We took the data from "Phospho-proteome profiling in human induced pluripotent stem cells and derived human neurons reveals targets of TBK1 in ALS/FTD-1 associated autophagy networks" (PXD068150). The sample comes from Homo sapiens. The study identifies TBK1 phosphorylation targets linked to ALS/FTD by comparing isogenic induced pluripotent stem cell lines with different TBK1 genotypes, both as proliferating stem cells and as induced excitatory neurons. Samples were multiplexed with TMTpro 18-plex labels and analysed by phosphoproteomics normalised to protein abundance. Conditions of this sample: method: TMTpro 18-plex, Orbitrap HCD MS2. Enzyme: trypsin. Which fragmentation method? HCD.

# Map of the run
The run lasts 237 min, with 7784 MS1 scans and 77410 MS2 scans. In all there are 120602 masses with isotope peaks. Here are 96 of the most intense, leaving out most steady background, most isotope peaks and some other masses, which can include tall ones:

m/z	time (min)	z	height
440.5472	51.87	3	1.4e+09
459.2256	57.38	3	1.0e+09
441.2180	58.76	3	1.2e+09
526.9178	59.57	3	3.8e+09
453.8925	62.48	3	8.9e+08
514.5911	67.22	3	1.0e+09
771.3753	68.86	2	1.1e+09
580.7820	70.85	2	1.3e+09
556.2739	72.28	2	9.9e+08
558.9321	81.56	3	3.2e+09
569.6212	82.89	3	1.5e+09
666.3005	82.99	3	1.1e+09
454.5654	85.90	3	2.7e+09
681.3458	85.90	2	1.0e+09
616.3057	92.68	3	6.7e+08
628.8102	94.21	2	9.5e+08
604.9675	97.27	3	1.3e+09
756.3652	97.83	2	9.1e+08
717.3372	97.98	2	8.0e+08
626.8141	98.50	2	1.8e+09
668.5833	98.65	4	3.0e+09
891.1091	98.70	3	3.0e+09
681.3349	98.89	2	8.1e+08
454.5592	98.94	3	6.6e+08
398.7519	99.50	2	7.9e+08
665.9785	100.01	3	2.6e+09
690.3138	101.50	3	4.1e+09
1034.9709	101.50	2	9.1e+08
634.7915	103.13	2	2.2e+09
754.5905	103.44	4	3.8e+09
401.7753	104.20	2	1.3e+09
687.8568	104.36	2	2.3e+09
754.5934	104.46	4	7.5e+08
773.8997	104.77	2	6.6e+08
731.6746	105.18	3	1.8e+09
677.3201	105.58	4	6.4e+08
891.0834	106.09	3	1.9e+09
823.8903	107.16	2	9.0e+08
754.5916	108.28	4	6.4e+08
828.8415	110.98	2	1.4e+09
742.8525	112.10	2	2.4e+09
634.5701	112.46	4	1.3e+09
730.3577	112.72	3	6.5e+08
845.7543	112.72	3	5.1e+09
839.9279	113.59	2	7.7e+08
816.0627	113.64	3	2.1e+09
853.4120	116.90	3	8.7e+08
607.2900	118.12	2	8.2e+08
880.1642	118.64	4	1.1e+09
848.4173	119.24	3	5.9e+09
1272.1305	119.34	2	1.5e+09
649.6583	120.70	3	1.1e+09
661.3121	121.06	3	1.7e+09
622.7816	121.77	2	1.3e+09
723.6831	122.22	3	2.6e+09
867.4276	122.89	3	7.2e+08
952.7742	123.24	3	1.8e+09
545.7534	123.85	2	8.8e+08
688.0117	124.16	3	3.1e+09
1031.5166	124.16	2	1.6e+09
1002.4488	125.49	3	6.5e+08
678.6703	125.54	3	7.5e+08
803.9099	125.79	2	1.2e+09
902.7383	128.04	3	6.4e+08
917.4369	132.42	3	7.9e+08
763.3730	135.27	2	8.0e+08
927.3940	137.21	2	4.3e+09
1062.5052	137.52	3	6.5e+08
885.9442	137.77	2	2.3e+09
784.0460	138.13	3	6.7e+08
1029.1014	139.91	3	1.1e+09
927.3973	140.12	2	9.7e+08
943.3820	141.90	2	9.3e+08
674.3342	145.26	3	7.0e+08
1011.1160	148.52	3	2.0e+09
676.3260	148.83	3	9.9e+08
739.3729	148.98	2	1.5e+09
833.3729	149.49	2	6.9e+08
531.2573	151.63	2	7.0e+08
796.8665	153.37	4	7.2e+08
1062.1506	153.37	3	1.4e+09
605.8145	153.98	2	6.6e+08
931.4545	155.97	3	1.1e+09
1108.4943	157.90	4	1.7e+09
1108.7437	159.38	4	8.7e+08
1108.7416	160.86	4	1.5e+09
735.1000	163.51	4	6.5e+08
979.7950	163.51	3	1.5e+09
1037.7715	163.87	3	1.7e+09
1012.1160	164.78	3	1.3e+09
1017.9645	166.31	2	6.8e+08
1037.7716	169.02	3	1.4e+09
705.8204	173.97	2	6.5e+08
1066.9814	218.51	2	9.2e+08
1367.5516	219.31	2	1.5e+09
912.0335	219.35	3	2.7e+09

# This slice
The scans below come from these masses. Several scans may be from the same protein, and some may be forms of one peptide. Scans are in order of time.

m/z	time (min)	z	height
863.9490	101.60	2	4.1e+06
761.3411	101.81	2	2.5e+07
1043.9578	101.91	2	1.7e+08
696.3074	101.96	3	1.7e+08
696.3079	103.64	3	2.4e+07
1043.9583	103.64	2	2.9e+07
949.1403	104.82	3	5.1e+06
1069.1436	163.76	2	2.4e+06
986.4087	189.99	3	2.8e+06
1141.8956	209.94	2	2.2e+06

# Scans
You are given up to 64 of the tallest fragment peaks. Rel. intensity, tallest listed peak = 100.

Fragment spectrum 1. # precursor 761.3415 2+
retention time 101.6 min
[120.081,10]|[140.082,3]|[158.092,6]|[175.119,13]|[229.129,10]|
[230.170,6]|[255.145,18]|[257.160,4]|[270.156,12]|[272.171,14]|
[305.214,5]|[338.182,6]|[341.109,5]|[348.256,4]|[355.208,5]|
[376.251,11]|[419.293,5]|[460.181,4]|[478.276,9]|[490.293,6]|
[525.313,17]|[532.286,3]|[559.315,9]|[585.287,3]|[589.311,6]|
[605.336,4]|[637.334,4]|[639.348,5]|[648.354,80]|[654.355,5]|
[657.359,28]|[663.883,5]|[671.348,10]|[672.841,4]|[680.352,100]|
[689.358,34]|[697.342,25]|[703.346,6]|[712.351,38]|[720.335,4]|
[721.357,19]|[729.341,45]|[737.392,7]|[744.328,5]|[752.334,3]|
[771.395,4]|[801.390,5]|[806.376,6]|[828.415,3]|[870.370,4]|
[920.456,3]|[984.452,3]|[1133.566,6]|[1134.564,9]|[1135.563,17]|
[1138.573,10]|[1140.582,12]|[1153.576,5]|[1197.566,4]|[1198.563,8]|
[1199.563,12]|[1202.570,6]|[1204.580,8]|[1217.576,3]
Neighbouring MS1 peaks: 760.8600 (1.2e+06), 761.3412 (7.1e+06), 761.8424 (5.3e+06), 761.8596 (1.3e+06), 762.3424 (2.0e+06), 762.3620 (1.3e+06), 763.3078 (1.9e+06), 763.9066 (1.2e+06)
Peptide candidates:
1. [TMTpro]-ANS[Phospho]M[Oxidation]EGLM[Oxidation]PR (0.99)
Marked peaks:
[120.081,10] (unassigned)|[140.082,3] (unassigned)|[158.092,6] (y1-NH3)|[175.119,13] (y1)|[229.129,10] (unassigned)|
[230.170,6] (unassigned)|[255.145,18] (y2-NH3)|[257.160,4] (unassigned)|[270.156,12] (unassigned)|[272.171,14] (y2)|
[305.214,5] (tag ion)|[338.182,6] (unassigned)|[341.109,5] (unassigned)|[348.256,4] (a1)|[355.208,5] (y3-CH4SO)|
[376.251,11] (b1)|[419.293,5] (unassigned)|[460.181,4] (unassigned)|[478.276,9] (unassigned)|[490.293,6] (b2)|
[525.313,17] (y5-CH4SO)|[532.286,3] (y4)|[559.315,9] (b3-H3PO4)|[585.287,3] (unassigned)|[589.311,6] (y5)|
[605.336,4] (unassigned)|[637.334,4] (unassigned)|[639.348,5] (unassigned)|[648.354,80] (unassigned)|[654.355,5] (y6-CH4SO)|
[657.359,28] (unassigned)|[663.883,5] (unassigned)|[671.348,10] (unassigned)|[672.841,4] (unassigned)|[680.352,100] (unassigned)|
[689.358,34] (unassigned)|[697.342,25] (unassigned)|[703.346,6] (unassigned)|[712.351,38] (precursor-H3PO4²⁺)|[720.335,4] (unassigned)|
[721.357,19] (unassigned)|[729.341,45] (precursor-CH4SO²⁺)|[737.392,7] (unassigned)|[744.328,5] (unassigned)|[752.334,3] (precursor-H2O²⁺)|
[771.395,4] (unassigned)|[801.390,5] (y7-CH4SO)|[806.376,6] (unassigned)|[828.415,3] (unassigned)|[870.370,4] (unassigned)|
[920.456,3] (unassigned)|[984.452,3] (unassigned)|[1133.566,6] (unassigned)|[1134.564,9] (unassigned)|[1135.563,17] (unassigned)|
[1138.573,10] (unassigned)|[1140.582,12] (unassigned)|[1153.576,5] (unassigned)|[1197.566,4] (unassigned)|[1198.563,8] (unassigned)|
[1199.563,12] (unassigned)|[1202.570,6] (unassigned)|[1204.580,8] (unassigned)|[1217.576,3] (unassigned)

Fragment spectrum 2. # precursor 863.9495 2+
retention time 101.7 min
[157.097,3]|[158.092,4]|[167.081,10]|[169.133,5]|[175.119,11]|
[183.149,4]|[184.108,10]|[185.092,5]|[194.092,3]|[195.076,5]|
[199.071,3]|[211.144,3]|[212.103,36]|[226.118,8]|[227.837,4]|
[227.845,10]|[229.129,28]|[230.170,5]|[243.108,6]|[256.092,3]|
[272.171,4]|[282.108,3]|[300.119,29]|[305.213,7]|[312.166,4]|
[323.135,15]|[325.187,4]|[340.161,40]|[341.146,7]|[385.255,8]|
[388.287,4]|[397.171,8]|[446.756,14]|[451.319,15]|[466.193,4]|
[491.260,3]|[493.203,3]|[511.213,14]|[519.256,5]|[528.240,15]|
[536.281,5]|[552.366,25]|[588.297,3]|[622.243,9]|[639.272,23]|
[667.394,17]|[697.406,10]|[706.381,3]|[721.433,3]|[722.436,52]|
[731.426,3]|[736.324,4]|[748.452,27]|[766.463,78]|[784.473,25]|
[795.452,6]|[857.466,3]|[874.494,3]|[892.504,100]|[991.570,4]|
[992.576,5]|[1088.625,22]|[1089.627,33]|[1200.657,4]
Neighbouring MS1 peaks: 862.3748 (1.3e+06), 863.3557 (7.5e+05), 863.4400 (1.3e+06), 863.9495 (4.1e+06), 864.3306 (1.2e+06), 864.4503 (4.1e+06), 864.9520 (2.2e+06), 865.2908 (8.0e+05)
Peptide candidates: none found

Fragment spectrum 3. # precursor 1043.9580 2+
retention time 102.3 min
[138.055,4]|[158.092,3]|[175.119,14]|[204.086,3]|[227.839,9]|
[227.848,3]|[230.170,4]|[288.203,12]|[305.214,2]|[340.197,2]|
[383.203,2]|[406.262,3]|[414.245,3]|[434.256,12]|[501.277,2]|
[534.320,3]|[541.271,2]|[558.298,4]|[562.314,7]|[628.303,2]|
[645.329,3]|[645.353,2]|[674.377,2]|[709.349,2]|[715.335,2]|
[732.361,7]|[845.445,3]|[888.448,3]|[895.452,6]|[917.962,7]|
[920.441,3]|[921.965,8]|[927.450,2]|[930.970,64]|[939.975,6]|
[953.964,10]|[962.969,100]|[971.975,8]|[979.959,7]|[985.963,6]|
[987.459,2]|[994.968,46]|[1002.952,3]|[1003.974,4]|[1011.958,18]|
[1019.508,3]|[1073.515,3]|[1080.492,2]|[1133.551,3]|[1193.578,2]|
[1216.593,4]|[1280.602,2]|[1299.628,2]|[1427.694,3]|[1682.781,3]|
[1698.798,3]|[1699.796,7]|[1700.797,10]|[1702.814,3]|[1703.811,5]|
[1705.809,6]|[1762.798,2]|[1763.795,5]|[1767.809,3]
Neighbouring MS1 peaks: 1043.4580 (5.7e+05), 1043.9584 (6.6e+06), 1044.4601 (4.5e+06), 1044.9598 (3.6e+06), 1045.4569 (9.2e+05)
Peptide candidates:
1. [TMTpro]-EQM[Oxidation]M[Oxidation]NSSISSGSGS[Phospho]LR (0.80)
2. [TMTpro]-EQM[Oxidation]M[Oxidation]NSSISSGS[Phospho]GSLR (0.15)
The peaks do not settle the modification site.
Marked peaks for the leading candidate:
[138.055,4] (unassigned)|[158.092,3] (y1-NH3)|[175.119,14] (y1)|[204.086,3] (unassigned)|[227.839,9] (unassigned)|
[227.848,3] (unassigned)|[230.170,4] (unassigned)|[288.203,12] (y2)|[305.214,2] (tag ion)|[340.197,2] (unassigned)|
[383.203,2] (unassigned)|[406.262,3] (a1)|[414.245,3] (y4-H3PO4)|[434.256,12] (b1)|[501.277,2] (y5-H3PO4)|
[534.320,3] (a2)|[541.271,2] (unassigned)|[558.298,4] (y6-H3PO4)|[562.314,7] (b2)|[628.303,2] (unassigned)|
[645.329,3] (y7-H3PO4)|[645.353,2] (b3-CH4SO)|[674.377,2] (unassigned)|[709.349,2] (b3)|[715.335,2] (unassigned)|
[732.361,7] (y8-H3PO4)|[845.445,3] (y9-H3PO4)|[888.448,3] (unassigned)|[895.452,6] (unassigned)|[917.962,7] (unassigned)|
[920.441,3] (unassigned)|[921.965,8] (unassigned)|[927.450,2] (unassigned)|[930.970,64] (unassigned)|[939.975,6] (unassigned)|
[953.964,10] (unassigned)|[962.969,100] (unassigned)|[971.975,8] (unassigned)|[979.959,7] (unassigned)|[985.963,6] (unassigned)|
[987.459,2] (unassigned)|[994.968,46] (precursor-H3PO4²⁺)|[1002.952,3] (unassigned)|[1003.974,4] (unassigned)|[1011.958,18] (precursor-CH4SO²⁺)|
[1019.508,3] (y11-H3PO4)|[1073.515,3] (unassigned)|[1080.492,2] (b7-CH4SO)|[1133.551,3] (y12-H3PO4)|[1193.578,2] (b8-CH4SO)|
[1216.593,4] (unassigned)|[1280.602,2] (b9-CH4SO)|[1299.628,2] (unassigned)|[1427.694,3] (unassigned)|[1682.781,3] (unassigned)|
[1698.798,3] (unassigned)|[1699.796,7] (unassigned)|[1700.797,10] (unassigned)|[1702.814,3] (unassigned)|[1703.811,5] (unassigned)|
[1705.809,6] (unassigned)|[1762.798,2] (unassigned)|[1763.795,5] (unassigned)|[1767.809,3] (unassigned)

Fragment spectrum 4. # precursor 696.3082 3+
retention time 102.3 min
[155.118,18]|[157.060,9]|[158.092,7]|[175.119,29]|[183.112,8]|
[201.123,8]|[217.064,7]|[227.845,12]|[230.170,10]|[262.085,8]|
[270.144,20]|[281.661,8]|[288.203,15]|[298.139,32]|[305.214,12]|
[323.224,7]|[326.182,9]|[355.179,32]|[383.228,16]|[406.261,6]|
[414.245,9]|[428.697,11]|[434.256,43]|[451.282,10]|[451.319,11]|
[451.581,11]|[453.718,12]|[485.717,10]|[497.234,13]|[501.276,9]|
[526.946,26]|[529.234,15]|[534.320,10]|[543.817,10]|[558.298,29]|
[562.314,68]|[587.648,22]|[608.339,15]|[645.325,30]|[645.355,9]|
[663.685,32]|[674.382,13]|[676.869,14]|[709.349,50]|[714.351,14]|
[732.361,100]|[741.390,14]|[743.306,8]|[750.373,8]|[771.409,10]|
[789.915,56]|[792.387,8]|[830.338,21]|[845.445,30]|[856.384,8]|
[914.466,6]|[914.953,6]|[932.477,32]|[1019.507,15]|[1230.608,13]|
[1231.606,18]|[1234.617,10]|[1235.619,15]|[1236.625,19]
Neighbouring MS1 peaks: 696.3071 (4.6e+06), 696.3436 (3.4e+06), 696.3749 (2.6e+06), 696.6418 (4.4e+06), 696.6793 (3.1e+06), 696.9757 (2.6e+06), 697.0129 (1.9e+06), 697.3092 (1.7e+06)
Peptide candidates:
1. [TMTpro]-EQM[Oxidation]M[Oxidation]NSSISSGSGS[Phospho]LR (0.90)
2. [TMTpro]-EQM[Oxidation]M[Oxidation]NSSISSGS[Phospho]GSLR (0.10)
The peaks do not settle the modification site.
Marked peaks for the leading candidate:
[155.118,18] (unassigned)|[157.060,9] (unassigned)|[158.092,7] (y1-NH3)|[175.119,29] (y1)|[183.112,8] (int(SI-H2O))|
[201.123,8] (int(SI))|[217.064,7] (unassigned)|[227.845,12] (unassigned)|[230.170,10] (unassigned)|[262.085,8] (int(M[Oxidation]N))|
[270.144,20] (unassigned)|[281.661,8] (unassigned)|[288.203,15] (y2)|[298.139,32] (unassigned)|[305.214,12] (tag ion)|
[323.224,7] (unassigned)|[326.182,9] (unassigned)|[355.179,32] (unassigned)|[383.228,16] (unassigned)|[406.261,6] (a1)|
[414.245,9] (y4-H3PO4)|[428.697,11] (unassigned)|[434.256,43] (b1)|[451.282,10] (unassigned)|[451.319,11] (unassigned)|
[451.581,11] (unassigned)|[453.718,12] (unassigned)|[485.717,10] (unassigned)|[497.234,13] (unassigned)|[501.276,9] (y5-H3PO4)|
[526.946,26] (unassigned)|[529.234,15] (unassigned)|[534.320,10] (a2)|[543.817,10] (unassigned)|[558.298,29] (y6-H3PO4)|
[562.314,68] (b2)|[587.648,22] (unassigned)|[608.339,15] (unassigned)|[645.325,30] (y7-H3PO4)|[645.355,9] (b3-CH4SO)|
[663.685,32] (unassigned)|[674.382,13] (unassigned)|[676.869,14] (unassigned)|[709.349,50] (b3)|[714.351,14] (unassigned)|
[732.361,100] (y8-H3PO4)|[741.390,14] (unassigned)|[743.306,8] (y7)|[750.373,8] (unassigned)|[771.409,10] (unassigned)|
[789.915,56] (unassigned)|[792.387,8] (b4-CH4SO)|[830.338,21] (y8)|[845.445,30] (y9-H3PO4)|[856.384,8] (b4)|
[914.466,6] (unassigned)|[914.953,6] (unassigned)|[932.477,32] (y10-H3PO4)|[1019.507,15] (y11-H3PO4)|[1230.608,13] (unassigned)|
[1231.606,18] (unassigned)|[1234.617,10] (unassigned)|[1235.619,15] (unassigned)|[1236.625,19] (unassigned)

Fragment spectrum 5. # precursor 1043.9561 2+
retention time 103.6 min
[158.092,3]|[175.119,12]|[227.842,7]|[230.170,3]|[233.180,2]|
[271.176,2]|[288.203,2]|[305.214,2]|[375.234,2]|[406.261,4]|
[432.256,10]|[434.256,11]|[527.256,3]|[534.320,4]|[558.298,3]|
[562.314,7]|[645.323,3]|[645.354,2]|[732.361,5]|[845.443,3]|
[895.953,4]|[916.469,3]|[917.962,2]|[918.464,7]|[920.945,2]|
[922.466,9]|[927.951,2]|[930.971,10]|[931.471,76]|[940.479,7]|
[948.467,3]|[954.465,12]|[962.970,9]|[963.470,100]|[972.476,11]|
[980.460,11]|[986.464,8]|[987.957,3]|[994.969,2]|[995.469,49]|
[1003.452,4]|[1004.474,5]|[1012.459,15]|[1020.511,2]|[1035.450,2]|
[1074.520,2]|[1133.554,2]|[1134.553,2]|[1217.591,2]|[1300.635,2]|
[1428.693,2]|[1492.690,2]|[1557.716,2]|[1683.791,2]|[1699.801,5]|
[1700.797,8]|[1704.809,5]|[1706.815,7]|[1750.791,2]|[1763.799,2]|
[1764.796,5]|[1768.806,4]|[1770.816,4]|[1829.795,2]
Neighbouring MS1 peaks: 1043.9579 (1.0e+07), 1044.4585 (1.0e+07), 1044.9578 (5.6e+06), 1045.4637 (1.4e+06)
Same neutral mass as scan 4, in a different charge state. A modification may sit on another residue here, which would move the fragments between the two sites. Shared peaks include that scan's b1, b2, y1 and y2.
Peptide candidates:
1. [TMTpro]-EQM[Oxidation]M[Oxidation]NSSISSGS[Phospho]GSLR (0.70)
2. [TMTpro]-EQM[Oxidation]M[Oxidation]NSSISS[Phospho]GSGSLR (0.20)
3. [TMTpro]-EQM[Oxidation]M[Oxidation]NSSIS[Phospho]SGSGSLR (0.05)
The peaks do not settle the modification site.
Marked peaks for the leading candidate:
[158.092,3] (y1-NH3)|[175.119,12] (y1)|[227.842,7] (unassigned)|[230.170,3] (unassigned)|[233.180,2] (unassigned)|
[271.176,2] (y2-NH3)|[288.203,2] (y2)|[305.214,2] (tag ion)|[375.234,2] (y3)|[406.261,4] (a1)|
[432.256,10] (y4)|[434.256,11] (b1)|[527.256,3] (unassigned)|[534.320,4] (a2)|[558.298,3] (y6-H3PO4)|
[562.314,7] (b2)|[645.323,3] (unassigned)|[645.354,2] (b3-CH4SO)|[732.361,5] (y8-H3PO4)|[845.443,3] (y9-H3PO4)|
[895.953,4] (unassigned)|[916.469,3] (unassigned)|[917.962,2] (unassigned)|[918.464,7] (unassigned)|[920.945,2] (unassigned)|
[922.466,9] (unassigned)|[927.951,2] (unassigned)|[930.971,10] (unassigned)|[931.471,76] (unassigned)|[940.479,7] (unassigned)|
[948.467,3] (unassigned)|[954.465,12] (unassigned)|[962.970,9] (unassigned)|[963.470,100] (unassigned)|[972.476,11] (unassigned)|
[980.460,11] (unassigned)|[986.464,8] (unassigned)|[987.957,3] (unassigned)|[994.969,2] (precursor-H3PO4²⁺)|[995.469,49] (unassigned)|
[1003.452,4] (unassigned)|[1004.474,5] (unassigned)|[1012.459,15] (unassigned)|[1020.511,2] (unassigned)|[1035.450,2] (precursor-NH3²⁺)|
[1074.520,2] (unassigned)|[1133.554,2] (y12-H3PO4)|[1134.553,2] (y12-H3PO4 iso1)|[1217.591,2] (unassigned)|[1300.635,2] (unassigned)|
[1428.693,2] (unassigned)|[1492.690,2] (unassigned)|[1557.716,2] (unassigned)|[1683.791,2] (unassigned)|[1699.801,5] (unassigned)|
[1700.797,8] (unassigned)|[1704.809,5] (unassigned)|[1706.815,7] (unassigned)|[1750.791,2] (unassigned)|[1763.799,2] (unassigned)|
[1764.796,5] (unassigned)|[1768.806,4] (unassigned)|[1770.816,4] (unassigned)|[1829.795,2] (unassigned)

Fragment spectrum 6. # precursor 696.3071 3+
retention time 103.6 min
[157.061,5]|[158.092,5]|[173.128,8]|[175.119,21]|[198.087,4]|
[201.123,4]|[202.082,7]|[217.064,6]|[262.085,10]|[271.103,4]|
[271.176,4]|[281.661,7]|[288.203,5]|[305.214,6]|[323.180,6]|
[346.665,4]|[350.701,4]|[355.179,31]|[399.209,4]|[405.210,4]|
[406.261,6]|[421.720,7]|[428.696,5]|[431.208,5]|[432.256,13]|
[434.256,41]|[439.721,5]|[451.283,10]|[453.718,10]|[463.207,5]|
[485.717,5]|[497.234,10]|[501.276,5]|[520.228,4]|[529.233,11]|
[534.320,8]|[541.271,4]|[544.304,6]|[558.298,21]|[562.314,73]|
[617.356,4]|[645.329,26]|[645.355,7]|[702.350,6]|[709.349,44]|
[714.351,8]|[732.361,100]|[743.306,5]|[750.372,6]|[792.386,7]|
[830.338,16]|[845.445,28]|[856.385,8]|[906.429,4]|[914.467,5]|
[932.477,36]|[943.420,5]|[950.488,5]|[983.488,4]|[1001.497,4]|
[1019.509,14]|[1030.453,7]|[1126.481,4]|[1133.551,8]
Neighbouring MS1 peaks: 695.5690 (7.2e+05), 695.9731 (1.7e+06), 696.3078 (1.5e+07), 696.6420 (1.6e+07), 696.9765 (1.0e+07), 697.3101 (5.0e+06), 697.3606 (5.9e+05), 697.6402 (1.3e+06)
The same precursor as scan 4. A modification may sit on another residue here, which would move the fragments between the two sites. Recurring here: scan 4's b1, b2, b3, b4, y1, y2, y7 and y8.
Peptide candidates:
1. [TMTpro]-EQM[Oxidation]M[Oxidation]NSSISSGS[Phospho]GSLR (0.95)
Marked peaks:
[157.061,5] (unassigned)|[158.092,5] (y1-NH3)|[173.128,8] (int(SI-CO))|[175.119,21] (y1)|[198.087,4] (unassigned)|
[201.123,4] (int(SI))|[202.082,7] (int(NS))|[217.064,6] (unassigned)|[262.085,10] (int(M[Oxidation]N))|[271.103,4] (unassigned)|
[271.176,4] (y2-NH3)|[281.661,7] (unassigned)|[288.203,5] (y2)|[305.214,6] (tag ion)|[323.180,6] (unassigned)|
[346.665,4] (unassigned)|[350.701,4] (unassigned)|[355.179,31] (unassigned)|[399.209,4] (unassigned)|[405.210,4] (unassigned)|
[406.261,6] (a1)|[421.720,7] (unassigned)|[428.696,5] (unassigned)|[431.208,5] (unassigned)|[432.256,13] (y4)|
[434.256,41] (b1)|[439.721,5] (unassigned)|[451.283,10] (unassigned)|[453.718,10] (unassigned)|[463.207,5] (y9-H2O²⁺)|
[485.717,5] (unassigned)|[497.234,10] (unassigned)|[501.276,5] (y5-H3PO4)|[520.228,4] (unassigned)|[529.233,11] (unassigned)|
[534.320,8] (a2)|[541.271,4] (unassigned)|[544.304,6] (b2-H2O)|[558.298,21] (y6-H3PO4)|[562.314,73] (b2)|
[617.356,4] (unassigned)|[645.329,26] (y7-H3PO4)|[645.355,7] (b3-CH4SO)|[702.350,6] (unassigned)|[709.349,44] (b3)|
[714.351,8] (unassigned)|[732.361,100] (y8-H3PO4)|[743.306,5] (y7)|[750.372,6] (unassigned)|[792.386,7] (b4-CH4SO)|
[830.338,16] (y8)|[845.445,28] (y9-H3PO4)|[856.385,8] (b4)|[906.429,4] (b5-CH4SO)|[914.467,5] (unassigned)|
[932.477,36] (y10-H3PO4)|[943.420,5] (y9)|[950.488,5] (unassigned)|[983.488,4] (unassigned)|[1001.497,4] (unassigned)|
[1019.509,14] (y11-H3PO4)|[1030.453,7] (y10)|[1126.481,4] (b7-H2O)|[1133.551,8] (y12-H3PO4)

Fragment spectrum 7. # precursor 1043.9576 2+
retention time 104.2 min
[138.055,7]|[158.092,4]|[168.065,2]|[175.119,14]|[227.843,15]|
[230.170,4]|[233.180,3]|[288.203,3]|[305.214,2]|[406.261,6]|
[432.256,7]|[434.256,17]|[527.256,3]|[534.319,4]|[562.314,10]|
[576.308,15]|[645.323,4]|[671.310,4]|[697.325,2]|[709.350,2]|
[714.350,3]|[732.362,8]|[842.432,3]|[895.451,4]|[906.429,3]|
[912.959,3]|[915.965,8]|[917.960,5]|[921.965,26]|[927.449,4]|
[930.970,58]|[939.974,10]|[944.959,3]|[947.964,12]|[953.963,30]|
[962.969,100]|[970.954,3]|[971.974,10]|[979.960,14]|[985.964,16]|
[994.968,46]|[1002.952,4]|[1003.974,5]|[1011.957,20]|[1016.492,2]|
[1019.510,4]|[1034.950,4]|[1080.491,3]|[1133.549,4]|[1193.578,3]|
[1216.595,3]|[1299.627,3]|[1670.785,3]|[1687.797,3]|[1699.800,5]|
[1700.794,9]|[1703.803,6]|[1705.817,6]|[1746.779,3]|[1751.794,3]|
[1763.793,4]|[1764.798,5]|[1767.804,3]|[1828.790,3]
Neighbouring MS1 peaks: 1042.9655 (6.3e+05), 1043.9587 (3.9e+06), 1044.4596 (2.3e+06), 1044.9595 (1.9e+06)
Same neutral mass as scan 6, at another charge. A modification may sit on another residue here, which would move the fragments between the two sites. Recurring here: that scan's b1, b2, b3, y1, y2 and y4.
Peptide candidates:
1. [TMTpro]-EQM[Oxidation]M[Oxidation]NSSISS[Phospho]GSGSLR (0.75)
2. [TMTpro]-EQM[Oxidation]M[Oxidation]NSSIS[Phospho]SGSGSLR (0.15)
The peaks do not settle the modification site.
Marked peaks for the leading candidate:
[138.055,7] (unassigned)|[158.092,4] (y1-NH3)|[168.065,2] (unassigned)|[175.119,14] (y1)|[227.843,15] (unassigned)|
[230.170,4] (unassigned)|[233.180,3] (unassigned)|[288.203,3] (y2)|[305.214,2] (tag ion)|[406.261,6] (a1)|
[432.256,7] (y4)|[434.256,17] (b1)|[527.256,3] (unassigned)|[534.319,4] (a2)|[562.314,10] (b2)|
[576.308,15] (y6)|[645.323,4] (unassigned)|[671.310,4] (unassigned)|[697.325,2] (unassigned)|[709.350,2] (b3)|
[714.350,3] (unassigned)|[732.362,8] (y8-H3PO4)|[842.432,3] (unassigned)|[895.451,4] (unassigned)|[906.429,3] (b5-CH4SO)|
[912.959,3] (unassigned)|[915.965,8] (unassigned)|[917.960,5] (unassigned)|[921.965,26] (unassigned)|[927.449,4] (unassigned)|
[930.970,58] (unassigned)|[939.974,10] (unassigned)|[944.959,3] (unassigned)|[947.964,12] (unassigned)|[953.963,30] (unassigned)|
[962.969,100] (unassigned)|[970.954,3] (unassigned)|[971.974,10] (unassigned)|[979.960,14] (unassigned)|[985.964,16] (unassigned)|
[994.968,46] (precursor-H3PO4²⁺)|[1002.952,4] (unassigned)|[1003.974,5] (unassigned)|[1011.957,20] (precursor-CH4SO²⁺)|[1016.492,2] (unassigned)|
[1019.510,4] (y11-H3PO4)|[1034.950,4] (precursor-H2O²⁺)|[1080.491,3] (b7-CH4SO)|[1133.549,4] (y12-H3PO4)|[1193.578,3] (b8-CH4SO)|
[1216.595,3] (unassigned)|[1299.627,3] (unassigned)|[1670.785,3] (unassigned)|[1687.797,3] (unassigned)|[1699.800,5] (unassigned)|
[1700.794,9] (unassigned)|[1703.803,6] (unassigned)|[1705.817,6] (unassigned)|[1746.779,3] (unassigned)|[1751.794,3] (unassigned)|
[1763.793,4] (unassigned)|[1764.798,5] (unassigned)|[1767.804,3] (unassigned)|[1828.790,3] (unassigned)

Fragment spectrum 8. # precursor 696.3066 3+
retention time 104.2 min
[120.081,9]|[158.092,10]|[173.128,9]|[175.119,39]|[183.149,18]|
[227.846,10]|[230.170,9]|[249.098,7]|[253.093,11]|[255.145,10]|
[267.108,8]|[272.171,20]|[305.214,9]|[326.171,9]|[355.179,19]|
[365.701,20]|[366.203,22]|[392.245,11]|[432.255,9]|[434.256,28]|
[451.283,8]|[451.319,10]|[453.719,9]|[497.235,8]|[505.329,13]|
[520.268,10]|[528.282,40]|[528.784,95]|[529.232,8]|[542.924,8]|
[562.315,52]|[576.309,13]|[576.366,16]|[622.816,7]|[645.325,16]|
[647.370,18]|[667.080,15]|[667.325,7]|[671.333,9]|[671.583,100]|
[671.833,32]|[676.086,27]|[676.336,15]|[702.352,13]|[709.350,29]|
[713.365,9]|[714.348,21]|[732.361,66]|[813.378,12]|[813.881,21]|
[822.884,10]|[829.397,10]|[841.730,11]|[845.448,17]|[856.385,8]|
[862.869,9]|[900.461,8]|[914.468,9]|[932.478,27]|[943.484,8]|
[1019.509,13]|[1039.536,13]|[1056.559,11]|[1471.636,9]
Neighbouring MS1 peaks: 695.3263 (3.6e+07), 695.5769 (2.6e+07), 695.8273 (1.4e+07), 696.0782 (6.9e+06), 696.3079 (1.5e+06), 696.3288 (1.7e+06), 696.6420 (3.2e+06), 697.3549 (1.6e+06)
Same precursor as scan 6. A modification may sit on another residue here, which would move the fragments between the two sites. Shared peaks include that scan's b1, b2, b3, b4, y1 and y4.
Peptide candidates:
1. [TMTpro]-EQM[Oxidation]M[Oxidation]NSSISS[Phospho]GSGSLR (0.90)
Marked peaks:
[120.081,9] (unassigned)|[158.092,10] (y1-NH3)|[173.128,9] (unassigned)|[175.119,39] (y1)|[183.149,18] (unassigned)|
[227.846,10] (unassigned)|[230.170,9] (unassigned)|[249.098,7] (unassigned)|[253.093,11] (unassigned)|[255.145,10] (unassigned)|
[267.108,8] (unassigned)|[272.171,20] (unassigned)|[305.214,9] (tag ion)|[326.171,9] (unassigned)|[355.179,19] (unassigned)|
[365.701,20] (unassigned)|[366.203,22] (unassigned)|[392.245,11] (unassigned)|[432.255,9] (y4)|[434.256,28] (b1)|
[451.283,8] (unassigned)|[451.319,10] (unassigned)|[453.719,9] (unassigned)|[497.235,8] (unassigned)|[505.329,13] (unassigned)|
[520.268,10] (unassigned)|[528.282,40] (unassigned)|[528.784,95] (unassigned)|[529.232,8] (unassigned)|[542.924,8] (unassigned)|
[562.315,52] (b2)|[576.309,13] (y6)|[576.366,16] (unassigned)|[622.816,7] (unassigned)|[645.325,16] (y7-H3PO4)|
[647.370,18] (unassigned)|[667.080,15] (unassigned)|[667.325,7] (unassigned)|[671.333,9] (unassigned)|[671.583,100] (unassigned)|
[671.833,32] (unassigned)|[676.086,27] (unassigned)|[676.336,15] (unassigned)|[702.352,13] (unassigned)|[709.350,29] (b3)|
[713.365,9] (unassigned)|[714.348,21] (unassigned)|[732.361,66] (y8-H3PO4)|[813.378,12] (unassigned)|[813.881,21] (unassigned)|
[822.884,10] (unassigned)|[829.397,10] (unassigned)|[841.730,11] (unassigned)|[845.448,17] (y9-H3PO4)|[856.385,8] (b4)|
[862.869,9] (unassigned)|[900.461,8] (unassigned)|[914.468,9] (unassigned)|[932.478,27] (y10-H3PO4)|[943.484,8] (unassigned)|
[1019.509,13] (y11-H3PO4)|[1039.536,13] (unassigned)|[1056.559,11] (unassigned)|[1471.636,9] (unassigned)

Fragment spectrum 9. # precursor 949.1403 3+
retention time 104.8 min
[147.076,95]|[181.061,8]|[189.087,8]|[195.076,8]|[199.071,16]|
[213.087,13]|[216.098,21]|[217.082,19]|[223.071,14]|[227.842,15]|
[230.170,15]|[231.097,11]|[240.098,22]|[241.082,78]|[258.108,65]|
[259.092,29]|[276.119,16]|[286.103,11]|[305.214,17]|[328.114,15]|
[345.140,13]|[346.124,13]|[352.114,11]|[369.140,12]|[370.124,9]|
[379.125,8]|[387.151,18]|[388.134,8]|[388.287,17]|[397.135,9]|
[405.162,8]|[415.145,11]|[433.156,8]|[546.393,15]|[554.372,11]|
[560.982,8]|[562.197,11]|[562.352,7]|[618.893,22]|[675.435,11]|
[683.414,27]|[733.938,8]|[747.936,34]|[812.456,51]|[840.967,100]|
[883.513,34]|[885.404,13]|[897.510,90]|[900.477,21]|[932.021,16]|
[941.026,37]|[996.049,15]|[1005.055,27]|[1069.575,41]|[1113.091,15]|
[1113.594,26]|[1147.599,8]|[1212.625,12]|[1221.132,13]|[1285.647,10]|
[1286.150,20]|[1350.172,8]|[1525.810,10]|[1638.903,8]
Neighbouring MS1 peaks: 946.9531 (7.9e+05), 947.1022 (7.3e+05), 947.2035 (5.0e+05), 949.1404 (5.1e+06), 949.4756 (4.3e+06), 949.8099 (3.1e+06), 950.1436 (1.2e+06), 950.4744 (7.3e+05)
Peptide candidates:
1. [TMTpro]-KLEK[TMTpro]EEEEGISQESSEEEQ (0.55)
2. K[TMTpro]LEK[TMTpro]EEEEGISQESSEEEQ (0.45)
The peaks do not settle the modification site.
Marked peaks for the leading candidate:
[147.076,95] (y1)|[181.061,8] (unassigned)|[189.087,8] (int(ES-CO))|[195.076,8] (unassigned)|[199.071,16] (int(ES-H2O))|
[213.087,13] (unassigned)|[216.098,21] (int(SQ))|[217.082,19] (int(ES))|[223.071,14] (unassigned)|[227.842,15] (unassigned)|
[230.170,15] (unassigned)|[231.097,11] (unassigned)|[240.098,22] (unassigned)|[241.082,78] (unassigned)|[258.108,65] (y2-H2O)|
[259.092,29] (y2-NH3)|[276.119,16] (y2)|[286.103,11] (unassigned)|[305.214,17] (tag ion)|[328.114,15] (int(SEE-H2O))|
[345.140,13] (int(SQE))|[346.124,13] (int(SEE))|[352.114,11] (unassigned)|[369.140,12] (unassigned)|[370.124,9] (unassigned)|
[379.125,8] (unassigned)|[387.151,18] (y3-H2O)|[388.134,8] (y3-NH3)|[388.287,17] (unassigned)|[397.135,9] (unassigned)|
[405.162,8] (y3)|[415.145,11] (unassigned)|[433.156,8] (int(ESSE))|[546.393,15] (b2)|[554.372,11] (b4²⁺)|
[560.982,8] (unassigned)|[562.197,11] (unassigned)|[562.352,7] (int(EK[TMTpro]))|[618.893,22] (b5²⁺)|[675.435,11] (b3)|
[683.414,27] (b6²⁺)|[733.938,8] (unassigned)|[747.936,34] (b7²⁺)|[812.456,51] (b8²⁺)|[840.967,100] (b9²⁺)|
[883.513,34] (unassigned)|[885.404,13] (unassigned)|[897.510,90] (b10²⁺)|[900.477,21] (unassigned)|[932.021,16] (b11-H2O²⁺)|
[941.026,37] (b11²⁺)|[996.049,15] (b12-H2O²⁺)|[1005.055,27] (b12²⁺)|[1069.575,41] (b13²⁺)|[1113.091,15] (b14²⁺)|
[1113.594,26] (b14²⁺ iso1)|[1147.599,8] (b15-H2O²⁺)|[1212.625,12] (b16-NH3²⁺)|[1221.132,13] (b16²⁺)|[1285.647,10] (b17²⁺)|
[1286.150,20] (b17²⁺ iso1)|[1350.172,8] (b18²⁺)|[1525.810,10] (unassigned)|[1638.903,8] (unassigned)

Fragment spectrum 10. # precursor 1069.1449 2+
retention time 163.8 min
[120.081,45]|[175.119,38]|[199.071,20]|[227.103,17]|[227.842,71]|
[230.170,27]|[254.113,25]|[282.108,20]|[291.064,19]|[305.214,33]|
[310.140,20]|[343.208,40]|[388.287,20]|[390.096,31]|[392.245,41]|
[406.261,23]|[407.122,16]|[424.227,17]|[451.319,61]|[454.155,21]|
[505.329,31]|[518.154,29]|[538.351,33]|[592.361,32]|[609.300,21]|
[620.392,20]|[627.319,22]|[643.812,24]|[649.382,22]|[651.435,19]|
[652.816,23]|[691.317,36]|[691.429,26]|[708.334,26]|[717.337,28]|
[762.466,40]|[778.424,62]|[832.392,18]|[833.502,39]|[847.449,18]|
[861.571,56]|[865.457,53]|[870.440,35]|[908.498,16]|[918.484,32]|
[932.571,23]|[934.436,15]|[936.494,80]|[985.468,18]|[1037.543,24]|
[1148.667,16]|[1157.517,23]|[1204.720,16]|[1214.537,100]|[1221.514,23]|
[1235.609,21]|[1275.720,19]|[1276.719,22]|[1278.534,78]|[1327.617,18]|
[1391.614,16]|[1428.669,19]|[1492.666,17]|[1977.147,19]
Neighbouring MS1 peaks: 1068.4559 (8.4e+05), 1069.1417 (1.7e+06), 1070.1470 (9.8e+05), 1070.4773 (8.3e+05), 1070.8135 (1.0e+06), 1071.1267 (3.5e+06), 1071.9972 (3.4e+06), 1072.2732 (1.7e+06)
Peptide candidates:
1. [TMTpro]-TLTAAAVSGAQPILSK[TMTpro] via the M+1 peak (0.90)
Marked peaks:
[120.081,45] (unassigned)|[175.119,38] (unassigned)|[199.071,20] (unassigned)|[227.103,17] (unassigned)|[227.842,71] (unassigned)|
[230.170,27] (unassigned)|[254.113,25] (unassigned)|[282.108,20] (unassigned)|[291.064,19] (unassigned)|[305.214,33] (tag ion)|
[310.140,20] (unassigned)|[343.208,40] (unassigned)|[388.287,20] (unassigned)|[390.096,31] (unassigned)|[392.245,41] (unassigned)|
[406.261,23] (b1)|[407.122,16] (unassigned)|[424.227,17] (unassigned)|[451.319,61] (y1)|[454.155,21] (unassigned)|
[505.329,31] (unassigned)|[518.154,29] (unassigned)|[538.351,33] (y2)|[592.361,32] (unassigned)|[609.300,21] (unassigned)|
[620.392,20] (b3)|[627.319,22] (unassigned)|[643.812,24] (unassigned)|[649.382,22] (unassigned)|[651.435,19] (y3)|
[652.816,23] (unassigned)|[691.317,36] (unassigned)|[691.429,26] (b4)|[708.334,26] (unassigned)|[717.337,28] (unassigned)|
[762.466,40] (b5)|[778.424,62] (unassigned)|[832.392,18] (unassigned)|[833.502,39] (b6)|[847.449,18] (unassigned)|
[861.571,56] (y5)|[865.457,53] (unassigned)|[870.440,35] (unassigned)|[908.498,16] (unassigned)|[918.484,32] (unassigned)|
[932.571,23] (b7)|[934.436,15] (unassigned)|[936.494,80] (unassigned)|[985.468,18] (unassigned)|[1037.543,24] (unassigned)|
[1148.667,16] (unassigned)|[1157.517,23] (unassigned)|[1204.720,16] (y9)|[1214.537,100] (unassigned)|[1221.514,23] (unassigned)|
[1235.609,21] (unassigned)|[1275.720,19] (b11)|[1276.719,22] (b11 iso1)|[1278.534,78] (unassigned)|[1327.617,18] (unassigned)|
[1391.614,16] (unassigned)|[1428.669,19] (unassigned)|[1492.666,17] (unassigned)|[1977.147,19] (unassigned)

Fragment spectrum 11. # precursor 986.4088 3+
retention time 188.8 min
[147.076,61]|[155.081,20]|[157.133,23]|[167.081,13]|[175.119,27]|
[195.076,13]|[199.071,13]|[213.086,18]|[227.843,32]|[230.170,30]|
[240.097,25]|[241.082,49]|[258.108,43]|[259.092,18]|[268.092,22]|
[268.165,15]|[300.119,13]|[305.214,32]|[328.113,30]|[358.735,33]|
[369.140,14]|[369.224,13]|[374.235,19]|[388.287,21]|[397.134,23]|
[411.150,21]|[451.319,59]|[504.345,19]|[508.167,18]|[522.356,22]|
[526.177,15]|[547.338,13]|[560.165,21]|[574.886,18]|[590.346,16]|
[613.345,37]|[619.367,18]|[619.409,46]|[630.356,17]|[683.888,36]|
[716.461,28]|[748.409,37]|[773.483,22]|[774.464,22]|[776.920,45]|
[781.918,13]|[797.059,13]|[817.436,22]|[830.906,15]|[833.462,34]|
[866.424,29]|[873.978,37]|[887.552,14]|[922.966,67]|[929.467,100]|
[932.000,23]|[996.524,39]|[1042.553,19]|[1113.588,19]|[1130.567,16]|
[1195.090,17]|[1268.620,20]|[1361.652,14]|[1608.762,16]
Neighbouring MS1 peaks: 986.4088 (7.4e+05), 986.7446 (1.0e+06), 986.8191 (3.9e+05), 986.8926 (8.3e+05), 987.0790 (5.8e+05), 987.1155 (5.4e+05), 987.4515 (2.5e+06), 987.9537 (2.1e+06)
Peptide candidates:
1. [TMTpro]-LEK[TMTpro]EEEEGIS[Phospho]QES[Phospho]S[Phospho]EEEQ (0.95)
Marked peaks:
[147.076,61] (y1)|[155.081,20] (unassigned)|[157.133,23] (unassigned)|[167.081,13] (unassigned)|[175.119,27] (unassigned)|
[195.076,13] (unassigned)|[199.071,13] (unassigned)|[213.086,18] (unassigned)|[227.843,32] (unassigned)|[230.170,30] (unassigned)|
[240.097,25] (unassigned)|[241.082,49] (unassigned)|[258.108,43] (y2-H2O)|[259.092,18] (y2-NH3)|[268.092,22] (unassigned)|
[268.165,15] (unassigned)|[300.119,13] (unassigned)|[305.214,32] (tag ion)|[328.113,30] (unassigned)|[358.735,33] (unassigned)|
[369.140,14] (unassigned)|[369.224,13] (unassigned)|[374.235,19] (unassigned)|[388.287,21] (unassigned)|[397.134,23] (unassigned)|
[411.150,21] (unassigned)|[451.319,59] (unassigned)|[504.345,19] (unassigned)|[508.167,18] (unassigned)|[522.356,22] (unassigned)|
[526.177,15] (unassigned)|[547.338,13] (b2)|[560.165,21] (unassigned)|[574.886,18] (unassigned)|[590.346,16] (unassigned)|
[613.345,37] (unassigned)|[619.367,18] (b5²⁺)|[619.409,46] (unassigned)|[630.356,17] (unassigned)|[683.888,36] (b6²⁺)|
[716.461,28] (unassigned)|[748.409,37] (b7²⁺)|[773.483,22] (unassigned)|[774.464,22] (unassigned)|[776.920,45] (b8²⁺)|
[781.918,13] (unassigned)|[797.059,13] (unassigned)|[817.436,22] (unassigned)|[830.906,15] (unassigned)|[833.462,34] (b9²⁺)|
[866.424,29] (unassigned)|[873.978,37] (unassigned)|[887.552,14] (unassigned)|[922.966,67] (unassigned)|[929.467,100] (unassigned)|
[932.000,23] (b11-H3PO4²⁺)|[996.524,39] (b12-H3PO4²⁺)|[1042.553,19] (unassigned)|[1113.588,19] (unassigned)|[1130.567,16] (unassigned)|
[1195.090,17] (unassigned)|[1268.620,20] (unassigned)|[1361.652,14] (unassigned)|[1608.762,16] (unassigned)

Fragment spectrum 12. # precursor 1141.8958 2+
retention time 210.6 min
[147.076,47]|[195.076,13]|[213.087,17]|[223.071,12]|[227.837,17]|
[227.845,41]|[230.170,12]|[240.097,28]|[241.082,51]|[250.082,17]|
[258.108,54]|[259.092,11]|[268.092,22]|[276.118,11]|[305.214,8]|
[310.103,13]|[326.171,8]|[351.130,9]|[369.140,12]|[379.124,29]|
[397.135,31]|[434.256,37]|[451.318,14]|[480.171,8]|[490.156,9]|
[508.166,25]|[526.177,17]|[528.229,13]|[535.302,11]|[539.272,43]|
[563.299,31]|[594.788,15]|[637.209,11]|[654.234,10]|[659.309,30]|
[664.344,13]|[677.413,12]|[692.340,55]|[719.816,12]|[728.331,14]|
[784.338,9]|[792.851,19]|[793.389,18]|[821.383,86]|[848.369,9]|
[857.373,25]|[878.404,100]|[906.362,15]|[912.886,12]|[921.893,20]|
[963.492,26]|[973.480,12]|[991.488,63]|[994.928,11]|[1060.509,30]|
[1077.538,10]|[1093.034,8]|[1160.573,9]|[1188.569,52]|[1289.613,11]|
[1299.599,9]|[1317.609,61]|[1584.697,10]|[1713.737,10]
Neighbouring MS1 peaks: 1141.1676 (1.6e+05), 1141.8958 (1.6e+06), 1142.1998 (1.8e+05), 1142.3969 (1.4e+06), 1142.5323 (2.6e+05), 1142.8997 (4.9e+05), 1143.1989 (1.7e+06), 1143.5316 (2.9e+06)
Peptide candidates:
1. [TMTpro]-EEEEGIS[Phospho]QES[Phospho]S[Phospho]EEEQ (0.98)
Marked peaks:
[147.076,47] (y1)|[195.076,13] (unassigned)|[213.087,17] (unassigned)|[223.071,12] (unassigned)|[227.837,17] (unassigned)|
[227.845,41] (unassigned)|[230.170,12] (unassigned)|[240.097,28] (unassigned)|[241.082,51] (unassigned)|[250.082,17] (unassigned)|
[258.108,54] (y2-H2O)|[259.092,11] (y2-NH3)|[268.092,22] (unassigned)|[276.118,11] (y2)|[305.214,8] (tag ion)|
[310.103,13] (unassigned)|[326.171,8] (unassigned)|[351.130,9] (unassigned)|[369.140,12] (unassigned)|[379.124,29] (unassigned)|
[397.135,31] (unassigned)|[434.256,37] (b1)|[451.318,14] (unassigned)|[480.171,8] (unassigned)|[490.156,9] (unassigned)|
[508.166,25] (unassigned)|[526.177,17] (unassigned)|[528.229,13] (unassigned)|[535.302,11] (a2)|[539.272,43] (unassigned)|
[563.299,31] (b2)|[594.788,15] (unassigned)|[637.209,11] (unassigned)|[654.234,10] (unassigned)|[659.309,30] (unassigned)|
[664.344,13] (a3)|[677.413,12] (unassigned)|[692.340,55] (b3)|[719.816,12] (unassigned)|[728.331,14] (unassigned)|
[784.338,9] (unassigned)|[792.851,19] (unassigned)|[793.389,18] (a4)|[821.383,86] (b4)|[848.369,9] (unassigned)|
[857.373,25] (unassigned)|[878.404,100] (b5)|[906.362,15] (unassigned)|[912.886,12] (unassigned)|[921.893,20] (unassigned)|
[963.492,26] (a6)|[973.480,12] (b6-H2O)|[991.488,63] (b6)|[994.928,11] (unassigned)|[1060.509,30] (b7-H3PO4)|
[1077.538,10] (unassigned)|[1093.034,8] (unassigned)|[1160.573,9] (unassigned)|[1188.569,52] (b8-H3PO4)|[1289.613,11] (unassigned)|
[1299.599,9] (unassigned)|[1317.609,61] (b9-H3PO4)|[1584.697,10] (unassigned)|[1713.737,10] (unassigned)

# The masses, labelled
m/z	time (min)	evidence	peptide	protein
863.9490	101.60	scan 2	unlabelled	-
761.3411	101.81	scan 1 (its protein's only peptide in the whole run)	[TMTpro]-ANS[Phospho]M[Oxidation]EGLM[Oxidation]PR	ADCY6 (rests on one peptide)
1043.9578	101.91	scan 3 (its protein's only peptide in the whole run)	[TMTpro]-EQM[Oxidation]M[Oxidation]NSSISSGSGS[Phospho]LR (site uncertain)	DLG1 (rests on one peptide)
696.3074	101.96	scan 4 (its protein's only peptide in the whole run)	[TMTpro]-EQM[Oxidation]M[Oxidation]NSSISSGSGS[Phospho]LR (site uncertain)	DLG1 (rests on one peptide)
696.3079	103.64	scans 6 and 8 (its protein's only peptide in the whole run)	[TMTpro]-EQM[Oxidation]M[Oxidation]NSSISSGS[Phospho]GSLR	DLG1 (rests on one peptide)
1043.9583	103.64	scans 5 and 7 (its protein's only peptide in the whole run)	[TMTpro]-EQM[Oxidation]M[Oxidation]NSSISS[Phospho]GSGSLR (site uncertain)	DLG1 (rests on one peptide)
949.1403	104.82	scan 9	[TMTpro]-KLEK[TMTpro]EEEEGISQESSEEEQ (site uncertain)	HMGA1
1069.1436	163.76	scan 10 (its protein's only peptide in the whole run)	[TMTpro]-TLTAAAVSGAQPILSK[TMTpro] via the M+1 peak	PLIN3 (rests on one peptide)
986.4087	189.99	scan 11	[TMTpro]-LEK[TMTpro]EEEEGIS[Phospho]QES[Phospho]S[Phospho]EEEQ	HMGA1
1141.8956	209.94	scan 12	[TMTpro]-EEEEGIS[Phospho]QES[Phospho]S[Phospho]EEEQ	HMGA1

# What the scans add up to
- Scans 9, 11 and 12: 3 peptides of High mobility group protein HMG-I/HMG-Y (HMGA1, P17096). These scans cover residues 89-107 of its 107 residues.